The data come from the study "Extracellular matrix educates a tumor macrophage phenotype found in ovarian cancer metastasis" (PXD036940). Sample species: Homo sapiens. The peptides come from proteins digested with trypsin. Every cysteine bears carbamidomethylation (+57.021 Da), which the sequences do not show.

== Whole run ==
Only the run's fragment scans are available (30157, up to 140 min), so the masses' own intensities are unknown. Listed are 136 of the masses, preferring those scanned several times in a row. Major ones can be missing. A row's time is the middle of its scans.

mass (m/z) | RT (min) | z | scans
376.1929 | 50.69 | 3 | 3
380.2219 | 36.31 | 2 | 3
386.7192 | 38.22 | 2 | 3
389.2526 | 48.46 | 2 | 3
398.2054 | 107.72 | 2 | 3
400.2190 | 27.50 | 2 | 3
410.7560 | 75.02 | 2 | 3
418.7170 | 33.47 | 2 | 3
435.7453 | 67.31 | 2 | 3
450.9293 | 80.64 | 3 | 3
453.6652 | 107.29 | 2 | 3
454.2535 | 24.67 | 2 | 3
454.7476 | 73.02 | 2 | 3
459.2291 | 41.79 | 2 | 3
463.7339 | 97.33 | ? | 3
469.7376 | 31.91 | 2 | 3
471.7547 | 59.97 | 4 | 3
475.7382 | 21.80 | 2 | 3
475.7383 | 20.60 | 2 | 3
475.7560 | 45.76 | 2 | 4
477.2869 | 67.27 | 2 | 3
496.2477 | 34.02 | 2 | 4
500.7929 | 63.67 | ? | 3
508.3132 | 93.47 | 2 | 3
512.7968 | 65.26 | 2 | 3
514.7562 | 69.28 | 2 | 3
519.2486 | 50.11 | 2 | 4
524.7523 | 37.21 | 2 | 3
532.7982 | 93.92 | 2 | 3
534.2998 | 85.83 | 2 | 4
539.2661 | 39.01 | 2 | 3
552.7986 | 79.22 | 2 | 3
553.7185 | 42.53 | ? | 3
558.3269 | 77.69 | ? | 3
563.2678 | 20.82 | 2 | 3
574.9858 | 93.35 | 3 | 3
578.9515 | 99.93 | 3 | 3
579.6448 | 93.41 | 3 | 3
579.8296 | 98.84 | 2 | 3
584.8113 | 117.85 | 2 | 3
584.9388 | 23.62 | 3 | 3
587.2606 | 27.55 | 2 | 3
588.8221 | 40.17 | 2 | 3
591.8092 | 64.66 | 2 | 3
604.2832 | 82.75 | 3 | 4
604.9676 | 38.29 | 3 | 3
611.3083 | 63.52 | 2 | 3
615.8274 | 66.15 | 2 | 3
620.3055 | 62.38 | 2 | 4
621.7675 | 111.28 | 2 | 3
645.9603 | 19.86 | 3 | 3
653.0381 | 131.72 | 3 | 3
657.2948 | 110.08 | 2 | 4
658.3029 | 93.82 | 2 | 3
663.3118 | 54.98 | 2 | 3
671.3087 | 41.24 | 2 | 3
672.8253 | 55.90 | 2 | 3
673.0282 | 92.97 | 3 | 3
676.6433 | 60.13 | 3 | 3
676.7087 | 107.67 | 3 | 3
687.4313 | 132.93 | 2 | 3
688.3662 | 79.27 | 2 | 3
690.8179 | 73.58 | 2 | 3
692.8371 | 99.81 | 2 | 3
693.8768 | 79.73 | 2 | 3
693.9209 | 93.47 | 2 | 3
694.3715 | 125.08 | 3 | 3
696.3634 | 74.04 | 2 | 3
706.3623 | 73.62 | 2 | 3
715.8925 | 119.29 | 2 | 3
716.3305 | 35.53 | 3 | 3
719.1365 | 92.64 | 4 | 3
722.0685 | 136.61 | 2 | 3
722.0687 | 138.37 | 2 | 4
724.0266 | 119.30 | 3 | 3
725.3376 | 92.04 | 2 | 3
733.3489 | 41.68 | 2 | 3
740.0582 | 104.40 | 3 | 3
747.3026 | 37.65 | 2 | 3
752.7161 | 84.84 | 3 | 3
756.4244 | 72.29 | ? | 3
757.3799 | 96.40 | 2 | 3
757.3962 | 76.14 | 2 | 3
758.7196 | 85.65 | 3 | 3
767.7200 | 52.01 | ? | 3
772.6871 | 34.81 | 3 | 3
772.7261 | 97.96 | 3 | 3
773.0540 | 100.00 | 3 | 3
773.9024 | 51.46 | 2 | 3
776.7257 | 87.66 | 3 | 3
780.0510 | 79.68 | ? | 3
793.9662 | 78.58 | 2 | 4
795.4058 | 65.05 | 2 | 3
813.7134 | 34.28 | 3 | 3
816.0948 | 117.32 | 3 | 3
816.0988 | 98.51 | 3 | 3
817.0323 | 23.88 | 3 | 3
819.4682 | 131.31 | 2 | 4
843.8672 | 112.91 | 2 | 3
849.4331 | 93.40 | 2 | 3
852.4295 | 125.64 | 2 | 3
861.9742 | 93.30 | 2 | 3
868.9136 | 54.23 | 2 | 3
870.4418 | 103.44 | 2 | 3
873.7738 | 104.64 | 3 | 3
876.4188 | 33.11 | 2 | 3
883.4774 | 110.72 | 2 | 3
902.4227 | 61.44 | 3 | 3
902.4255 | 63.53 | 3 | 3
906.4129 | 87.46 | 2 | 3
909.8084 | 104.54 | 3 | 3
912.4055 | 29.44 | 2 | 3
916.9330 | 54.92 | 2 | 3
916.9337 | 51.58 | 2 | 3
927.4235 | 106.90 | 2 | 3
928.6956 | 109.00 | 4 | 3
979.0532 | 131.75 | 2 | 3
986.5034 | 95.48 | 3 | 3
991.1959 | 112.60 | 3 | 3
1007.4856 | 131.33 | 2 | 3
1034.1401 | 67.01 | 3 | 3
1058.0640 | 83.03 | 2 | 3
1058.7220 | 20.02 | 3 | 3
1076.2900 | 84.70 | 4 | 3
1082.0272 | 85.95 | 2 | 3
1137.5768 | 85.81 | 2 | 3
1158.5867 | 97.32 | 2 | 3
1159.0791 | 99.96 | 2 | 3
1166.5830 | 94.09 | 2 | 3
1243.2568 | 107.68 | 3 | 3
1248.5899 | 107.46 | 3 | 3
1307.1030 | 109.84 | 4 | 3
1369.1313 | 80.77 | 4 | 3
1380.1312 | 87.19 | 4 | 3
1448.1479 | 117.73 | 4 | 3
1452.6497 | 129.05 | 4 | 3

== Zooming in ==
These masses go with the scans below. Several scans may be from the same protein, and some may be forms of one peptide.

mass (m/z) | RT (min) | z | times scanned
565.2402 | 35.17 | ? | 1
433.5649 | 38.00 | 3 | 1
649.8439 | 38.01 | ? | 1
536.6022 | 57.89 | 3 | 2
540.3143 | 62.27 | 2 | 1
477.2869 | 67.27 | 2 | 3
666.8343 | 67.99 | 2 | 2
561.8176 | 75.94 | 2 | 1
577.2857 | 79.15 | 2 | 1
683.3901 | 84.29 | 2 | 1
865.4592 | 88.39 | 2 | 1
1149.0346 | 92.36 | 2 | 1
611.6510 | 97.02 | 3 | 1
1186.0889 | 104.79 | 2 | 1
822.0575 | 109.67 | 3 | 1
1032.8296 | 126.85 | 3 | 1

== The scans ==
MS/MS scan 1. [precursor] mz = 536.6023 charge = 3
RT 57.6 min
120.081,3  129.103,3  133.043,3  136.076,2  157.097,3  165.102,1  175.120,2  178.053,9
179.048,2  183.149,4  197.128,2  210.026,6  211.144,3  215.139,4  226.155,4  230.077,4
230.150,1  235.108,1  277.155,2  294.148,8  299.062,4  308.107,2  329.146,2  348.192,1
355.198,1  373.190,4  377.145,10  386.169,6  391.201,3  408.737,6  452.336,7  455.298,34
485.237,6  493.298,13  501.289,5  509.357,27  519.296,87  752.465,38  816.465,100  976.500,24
Interpretation: VGVNDFCPTVPKM[Oxidation]K
Confidence: 90%
Marked peaks: [(294.148, "y2"), (519.296, "y4"), (816.465, "y7"), (408.737, "y7(2+)"), (976.500, "y8"), (157.097, "b2"), (485.237, "b5"), (230.150, "y2-CH4SO"), (455.298, "y4-CH4SO"), (501.289, "y4-H2O"), (752.465, "y7-CH4SO"), (129.103, "a2"), (197.128, "int(VP)"), (226.155, "int(PK)"), (230.077, "int(ND)"), (308.107, "int(FC)"), (329.146, "int(VND)"), (373.190, "int(PKM[Oxidation])"), (377.145, "int(NDF)"), (386.169, "int(GVND)"), (120.081, "F immonium"), (133.043, "C(cam) immonium")]

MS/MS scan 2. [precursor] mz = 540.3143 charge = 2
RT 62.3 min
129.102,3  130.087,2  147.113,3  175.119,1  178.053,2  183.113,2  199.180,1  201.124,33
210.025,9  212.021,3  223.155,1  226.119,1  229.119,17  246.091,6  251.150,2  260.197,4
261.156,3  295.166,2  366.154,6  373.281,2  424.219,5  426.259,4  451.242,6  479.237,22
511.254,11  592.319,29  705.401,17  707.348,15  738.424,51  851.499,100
Interpretation: DLLNNHILK
Confidence: 99%
Marked peaks: [(147.113, "y1"), (260.197, "y2"), (373.281, "y3"), (738.424, "y6"), (426.259, "y7(2+)"), (229.119, "b2"), (707.348, "b6"), (129.102, "y1-H2O"), (130.087, "y1-NH3"), (201.124, "a2"), (223.155, "int(HI-CO)"), (251.150, "int(HI)"), (366.154, "int(NNH)"), (479.237, "int(LNNH)")]

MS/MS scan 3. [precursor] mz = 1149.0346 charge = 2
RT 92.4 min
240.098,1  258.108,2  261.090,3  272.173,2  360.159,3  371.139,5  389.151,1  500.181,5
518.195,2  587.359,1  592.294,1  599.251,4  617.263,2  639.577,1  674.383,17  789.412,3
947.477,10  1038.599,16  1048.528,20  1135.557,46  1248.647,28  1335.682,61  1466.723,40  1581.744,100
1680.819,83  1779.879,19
Interpretation: EQMEVVN[Deamidated]MSLSTSADSLTTPR
Confidence: 99%
Marked peaks: [(272.173, "y2"), (587.359, "y5"), (674.383, "y6"), (789.412, "y7"), (947.477, "y9"), (1048.528, "y10"), (1135.557, "y11"), (1248.647, "y12"), (1335.682, "y13"), (1466.723, "y14"), (1581.744, "y15"), (1680.819, "y16"), (1779.879, "y17"), (258.108, "b2"), (389.151, "b3"), (518.195, "b4"), (617.263, "b5"), (240.098, "b2-H2O"), (371.139, "b3-H2O"), (500.181, "b4-H2O"), (599.251, "b5-H2O"), (261.090, "int(ME)"), (360.159, "int(MEV)")]

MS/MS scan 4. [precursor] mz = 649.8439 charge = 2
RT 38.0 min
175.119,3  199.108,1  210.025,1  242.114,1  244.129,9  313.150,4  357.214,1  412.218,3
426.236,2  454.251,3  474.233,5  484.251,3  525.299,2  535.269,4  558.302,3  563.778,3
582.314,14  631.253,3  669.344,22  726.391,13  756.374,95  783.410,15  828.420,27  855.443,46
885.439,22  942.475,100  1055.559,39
Interpretation: SGVLSVSSGAAAHR
Confidence: 99%
Marked peaks: [(175.119, "y1"), (454.251, "y4"), (582.314, "y6"), (669.344, "y7"), (756.374, "y8"), (855.443, "y9"), (942.475, "y10"), (1055.559, "y11"), (244.129, "b3"), (357.214, "b4"), (426.236, "b5-H2O")]

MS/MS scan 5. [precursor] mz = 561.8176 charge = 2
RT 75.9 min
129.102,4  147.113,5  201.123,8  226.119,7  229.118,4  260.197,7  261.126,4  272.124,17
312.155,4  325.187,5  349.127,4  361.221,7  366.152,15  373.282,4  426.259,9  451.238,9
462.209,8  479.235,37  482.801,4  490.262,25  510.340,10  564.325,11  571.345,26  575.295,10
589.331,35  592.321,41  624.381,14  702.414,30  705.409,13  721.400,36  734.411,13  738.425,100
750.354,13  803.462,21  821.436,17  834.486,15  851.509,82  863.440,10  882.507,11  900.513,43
Against scan 2, the neutral mass is about 43.01 Da heavier. Shared peaks include scan 2's y1, y2, y3, y6 and y7(2+). Shifted by that mass: scan 2's b2 to 272.124, b6 to 750.354.
Interpretation: [Carbamyl]-DLLNNHILK
Confidence: 85%
Not ruled out: something else (15%)
Marked peaks: [(147.113, "y1"), (260.197, "y2"), (373.282, "y3"), (510.340, "y4"), (624.381, "y5"), (738.425, "y6"), (851.509, "y7"), (426.259, "y7(2+)"), (482.801, "y8(2+)"), (272.124, "b2"), (750.354, "b6"), (863.440, "b7"), (129.102, "y1-H2O"), (721.400, "y6-NH3"), (834.486, "y7-NH3"), (366.152, "int(NNH)"), (479.235, "int(LNNH)")]

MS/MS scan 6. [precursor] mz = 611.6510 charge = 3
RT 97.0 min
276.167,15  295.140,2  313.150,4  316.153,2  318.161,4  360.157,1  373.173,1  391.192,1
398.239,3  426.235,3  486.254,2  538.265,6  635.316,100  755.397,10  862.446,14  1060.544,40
Interpretation: SDLGLTSVPTNIPFDTR
Confidence: 99%
Marked peaks: [(276.167, "y2"), (391.192, "y3"), (538.265, "y4"), (635.316, "y5"), (318.161, "y5(2+)"), (862.446, "y7"), (1060.544, "y9"), (316.153, "b3"), (373.173, "b4"), (486.254, "b5"), (755.397, "b8-H2O"), (295.140, "int(PTN-H2O)"), (313.150, "int(PTN)"), (360.157, "int(PFD)"), (426.235, "int(PTNI)")]

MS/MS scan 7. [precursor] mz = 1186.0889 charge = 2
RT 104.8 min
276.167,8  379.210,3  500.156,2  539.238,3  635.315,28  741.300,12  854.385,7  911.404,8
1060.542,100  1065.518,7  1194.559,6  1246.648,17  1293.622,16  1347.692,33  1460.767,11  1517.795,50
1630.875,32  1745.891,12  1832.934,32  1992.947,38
Against scan 6, this peptide measures about 538.23 Da heavier. The peaks in common include scan 6's y2, y5 and y9. Moved by the same mass: that scan's b3 to 854.385 (b7 here), b4 to 911.404 (b8 here).
Interpretation: [Carbamyl]-VVHCSDLGLTSVPTNIPFDTR
Confidence: 90%
Marked peaks: [(276.167, "y2"), (635.315, "y5"), (1060.542, "y9"), (1246.648, "y11"), (1347.692, "y12"), (1460.767, "y13"), (1517.795, "y14"), (1630.875, "y15"), (1745.891, "y16"), (1832.934, "y17"), (1992.947, "y18"), (1065.518, "y19(2+)"), (379.210, "b3"), (539.238, "b4"), (741.300, "b6"), (854.385, "b7"), (911.404, "b8"), (1194.559, "b11-H2O"), (1293.622, "b12-H2O"), (500.156, "int(HCSD)")]

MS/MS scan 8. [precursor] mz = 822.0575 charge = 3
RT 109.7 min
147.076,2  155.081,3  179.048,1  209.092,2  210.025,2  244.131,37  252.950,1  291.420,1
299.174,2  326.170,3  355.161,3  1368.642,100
Interpretation: GMNALHVLEMSANPLDNNGIEPGA
Confidence: 60%
Not ruled out: something else (40%)
Marked peaks: [(147.076, "y2"), (244.131, "y3"), (1368.642, "b13"), (355.161, "y4-H2O"), (155.081, "int(PG)"), (299.174, "int(NAL)"), (326.170, "int(PLD)")]

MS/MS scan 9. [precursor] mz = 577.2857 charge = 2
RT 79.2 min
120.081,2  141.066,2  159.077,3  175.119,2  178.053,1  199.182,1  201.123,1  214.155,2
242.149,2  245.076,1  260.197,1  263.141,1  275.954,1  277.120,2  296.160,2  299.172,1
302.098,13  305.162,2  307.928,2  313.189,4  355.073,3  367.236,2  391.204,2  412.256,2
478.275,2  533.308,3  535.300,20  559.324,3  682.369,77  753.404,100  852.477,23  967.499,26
Interpretation: GEDVAFGGVFR
Confidence: 99%
Marked peaks: [(175.119, "y1"), (478.275, "y4"), (535.300, "y5"), (682.369, "y6"), (753.404, "y7"), (852.477, "y8"), (967.499, "y9"), (302.098, "b3"), (305.162, "y2-NH3"), (159.077, "a2"), (245.076, "int(ED)"), (120.081, "F immonium")]

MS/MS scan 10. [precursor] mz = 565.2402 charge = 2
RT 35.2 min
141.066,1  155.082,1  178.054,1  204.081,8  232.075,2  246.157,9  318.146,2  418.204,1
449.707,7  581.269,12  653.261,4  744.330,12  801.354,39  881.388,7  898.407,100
Interpretation: CAPGYYGDAR
Confidence: 99%
Marked peaks: [(246.157, "y2"), (418.204, "y4"), (581.269, "y5"), (744.330, "y6"), (801.354, "y7"), (898.407, "y8"), (449.707, "y8(2+)"), (232.075, "b2"), (881.388, "y8-NH3"), (204.081, "a2"), (155.082, "int(PG)"), (318.146, "int(PGY)"), (653.261, "int(PGYYGD)")]

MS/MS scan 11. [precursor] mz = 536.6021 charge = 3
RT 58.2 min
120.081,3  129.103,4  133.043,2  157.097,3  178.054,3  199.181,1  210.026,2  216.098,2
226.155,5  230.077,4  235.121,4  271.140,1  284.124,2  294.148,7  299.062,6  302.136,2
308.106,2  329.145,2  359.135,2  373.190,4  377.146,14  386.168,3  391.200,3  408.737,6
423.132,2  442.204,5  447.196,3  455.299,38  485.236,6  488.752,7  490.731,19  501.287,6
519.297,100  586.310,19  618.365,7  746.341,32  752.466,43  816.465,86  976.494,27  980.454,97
The same precursor as scan 1. Shared peaks include that scan's b2, b5, y2, y4, y7, y7(2+) and y8.
Interpretation: VGVNDFCPTVPKM[Oxidation]K
Confidence: 99%
Marked peaks: [(294.148, "y2"), (519.297, "y4"), (618.365, "y5"), (816.465, "y7"), (408.737, "y7(2+)"), (976.494, "y8"), (488.752, "y8(2+)"), (157.097, "b2"), (485.236, "b5"), (455.299, "y4-CH4SO"), (501.287, "y4-H2O"), (752.466, "y7-CH4SO"), (129.103, "a2"), (226.155, "int(PK)"), (230.077, "int(ND)"), (271.140, "int(GVN)"), (308.106, "int(FC)"), (329.145, "int(VND)"), (373.190, "int(PKM[Oxidation])"), (377.146, "int(NDF)"), (386.168, "int(GVND)"), (423.132, "int(DFC)"), (120.081, "F immonium"), (133.043, "C(cam) immonium")]

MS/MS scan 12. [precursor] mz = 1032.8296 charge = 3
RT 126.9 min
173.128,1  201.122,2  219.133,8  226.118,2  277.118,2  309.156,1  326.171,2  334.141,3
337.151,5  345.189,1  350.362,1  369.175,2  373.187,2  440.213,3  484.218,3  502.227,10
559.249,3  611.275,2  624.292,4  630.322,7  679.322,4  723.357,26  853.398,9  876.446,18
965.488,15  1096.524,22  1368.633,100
Interpretation: GMNALHVLEMSANPLDNNGIEPGAFEGVTV
Confidence: 60%
Not ruled out: something else (40%)
Marked peaks: [(219.133, "y2"), (876.446, "y9"), (624.292, "b6"), (723.357, "b7"), (965.488, "b9"), (1096.524, "b10"), (1368.633, "b13"), (201.122, "y2-H2O"), (226.118, "int(PGA)"), (277.118, "int(FE)"), (326.171, "int(PLD)"), (334.141, "int(FEG)"), (373.187, "int(PGAF)"), (440.213, "int(NPLD)"), (502.227, "int(PGAFE)"), (559.249, "int(PGAFEG)"), (611.275, "int(PLDNNG)")]

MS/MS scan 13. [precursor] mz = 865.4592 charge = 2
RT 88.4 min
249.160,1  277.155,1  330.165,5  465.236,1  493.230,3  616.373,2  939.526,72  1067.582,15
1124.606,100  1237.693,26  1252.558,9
Interpretation: TDIYIGGAPPEILQSR
Confidence: 90%
Marked peaks: [(616.373, "y5"), (939.526, "y8"), (1067.582, "y10"), (1124.606, "y11"), (1237.693, "y12"), (330.165, "b3"), (493.230, "b4"), (465.236, "a4"), (249.160, "int(IY-CO)"), (277.155, "int(IY)")]

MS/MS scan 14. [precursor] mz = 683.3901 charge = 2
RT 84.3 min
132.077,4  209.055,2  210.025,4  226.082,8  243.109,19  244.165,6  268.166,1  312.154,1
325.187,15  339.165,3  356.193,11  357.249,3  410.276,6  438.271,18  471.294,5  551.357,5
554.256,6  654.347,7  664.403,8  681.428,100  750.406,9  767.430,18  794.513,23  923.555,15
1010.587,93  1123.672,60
Interpretation: NQLSEIPLNLPK
Confidence: 99%
Marked peaks: [(244.165, "y2"), (357.249, "y3"), (471.294, "y4"), (681.428, "y6"), (794.513, "y7"), (923.555, "y8"), (1010.587, "y9"), (1123.672, "y10"), (243.109, "b2"), (356.193, "b3"), (664.403, "y6-NH3"), (226.082, "b2-NH3"), (339.165, "b3-NH3"), (554.256, "b5-H2O"), (325.187, "int(PLN)"), (438.271, "int(IPLN)")]

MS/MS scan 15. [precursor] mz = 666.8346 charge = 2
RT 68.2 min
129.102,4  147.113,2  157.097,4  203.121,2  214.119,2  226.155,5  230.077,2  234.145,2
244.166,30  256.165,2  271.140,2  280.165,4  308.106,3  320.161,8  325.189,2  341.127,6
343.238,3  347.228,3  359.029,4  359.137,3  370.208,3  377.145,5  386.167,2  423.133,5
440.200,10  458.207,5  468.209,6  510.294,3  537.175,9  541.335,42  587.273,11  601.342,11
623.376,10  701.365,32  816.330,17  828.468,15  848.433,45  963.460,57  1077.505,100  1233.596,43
Relative to scan 11, the neutral mass is about 275.13 Da lighter. Shared peaks include scan 11's b2. Shifted by that mass: that scan's y4 to 244.166 (y2 here), y5 to 343.238 (y3 here), y7 to 541.335 (y5 here), y8 to 701.365 (y6 here).
Interpretation: VGVNDFCPTVPK
Confidence: 99%
Marked peaks: [(147.113, "y1"), (244.166, "y2"), (343.238, "y3"), (541.335, "y5"), (701.365, "y6"), (848.433, "y7"), (963.460, "y8"), (1077.505, "y9"), (1233.596, "y11"), (157.097, "b2"), (256.165, "b3"), (370.208, "b4"), (226.155, "y2-H2O"), (468.209, "b5-NH3"), (129.102, "a2"), (214.119, "int(VN)"), (230.077, "int(ND)"), (271.140, "int(GVN)"), (308.106, "int(FC)"), (341.127, "int(CPT-H2O)"), (359.137, "int(CPT)"), (377.145, "int(NDF)"), (386.167, "int(GVND)"), (423.133, "int(DFC)"), (458.207, "int(CPTV)"), (537.175, "int(NDFC)")]

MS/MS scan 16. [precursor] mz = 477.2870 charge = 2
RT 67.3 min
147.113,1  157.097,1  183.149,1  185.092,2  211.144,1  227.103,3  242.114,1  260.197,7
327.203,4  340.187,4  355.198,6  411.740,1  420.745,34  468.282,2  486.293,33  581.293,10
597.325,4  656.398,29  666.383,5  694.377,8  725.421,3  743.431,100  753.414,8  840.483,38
Interpretation: IPSGLPELK
Confidence: 99%
Marked peaks: [(147.113, "y1"), (260.197, "y2"), (486.293, "y4"), (656.398, "y6"), (743.431, "y7"), (840.483, "y8"), (420.745, "y8(2+)"), (211.144, "b2"), (355.198, "b4"), (468.282, "b5"), (694.377, "b7"), (725.421, "y7-H2O"), (411.740, "y8-H2O(2+)"), (183.149, "a2"), (327.203, "a4"), (666.383, "a7"), (157.097, "int(PS-CO)"), (185.092, "int(PS)"), (227.103, "int(PE)"), (242.114, "int(PSG)"), (340.187, "int(LPE)"), (581.293, "int(PSGLPE)")]

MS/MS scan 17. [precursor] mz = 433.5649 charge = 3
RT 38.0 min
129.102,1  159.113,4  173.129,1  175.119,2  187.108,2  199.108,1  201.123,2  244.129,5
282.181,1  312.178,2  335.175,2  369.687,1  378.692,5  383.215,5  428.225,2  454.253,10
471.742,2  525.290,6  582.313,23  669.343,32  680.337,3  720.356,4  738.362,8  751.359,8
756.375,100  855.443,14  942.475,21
Same neutral mass as scan 4, in a different charge state and at about the same time. Shared peaks include scan 4's b3, y1, y4, y6, y7, y8, y9 and y10.
Interpretation: SGVLSVSSGAAAHR
Confidence: 99%
Marked peaks: [(175.119, "y1"), (312.178, "y2"), (383.215, "y3"), (454.253, "y4"), (525.290, "y5"), (582.313, "y6"), (669.343, "y7"), (335.175, "y7(2+)"), (756.375, "y8"), (378.692, "y8(2+)"), (855.443, "y9"), (428.225, "y9(2+)"), (942.475, "y10"), (471.742, "y10(2+)"), (244.129, "b3"), (738.362, "y8-H2O"), (369.687, "y8-H2O(2+)"), (159.113, "int(SV-CO)"), (173.129, "int(LS-CO)"), (187.108, "int(SV)"), (201.123, "int(LS)")]

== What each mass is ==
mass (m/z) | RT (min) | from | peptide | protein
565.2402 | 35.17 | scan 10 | CAPGYYGDAR | LAMA4
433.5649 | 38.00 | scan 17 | SGVLSVSSGAAAHR | LAMA4
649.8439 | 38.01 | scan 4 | SGVLSVSSGAAAHR | LAMA4
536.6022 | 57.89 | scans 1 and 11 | VGVNDFCPTVPKM[Oxidation]K | ASPN
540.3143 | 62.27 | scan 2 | DLLNNHILK | TGFBI
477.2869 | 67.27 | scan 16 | IPSGLPELK | ASPN
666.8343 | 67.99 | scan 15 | VGVNDFCPTVPK | ASPN
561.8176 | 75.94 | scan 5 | [Carbamyl]-DLLNNHILK | TGFBI
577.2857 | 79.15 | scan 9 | GEDVAFGGVFR | BCKDHB
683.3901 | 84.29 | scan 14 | NQLSEIPLNLPK | ASPN
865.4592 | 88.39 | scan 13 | TDIYIGGAPPEILQSR | LAMA4
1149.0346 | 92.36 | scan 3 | EQMEVVN[Deamidated]MSLSTSADSLTTPR | LAMA4
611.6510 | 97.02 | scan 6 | SDLGLTSVPTNIPFDTR | ASPN
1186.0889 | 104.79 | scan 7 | [Carbamyl]-VVHCSDLGLTSVPTNIPFDTR | ASPN
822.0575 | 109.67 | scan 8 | GMNALHVLEMSANPLDNNGIEPGA (uncertain) | ASPN, if the peptide is right
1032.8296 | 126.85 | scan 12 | GMNALHVLEMSANPLDNNGIEPGAFEGVTV (uncertain) | ASPN, if the peptide is right

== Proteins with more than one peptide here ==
- Scans 1, 6, 7, 11, 14, 15 and 16: 6 peptides of Asporin (ASPN, Q9BXN1). These scans cover residues 85-105, 160-171, 304-312 and 327-340 of its 380 residues. Scans 8 and 12 may belong here too.
- Scans 3, 4, 10, 13 and 17: 4 peptides of Laminin subunit alpha-4 (LAMA4, Q16363). These scans cover residues 224-233, 296-309, 525-545 and 1171-1186 of its 1823 residues.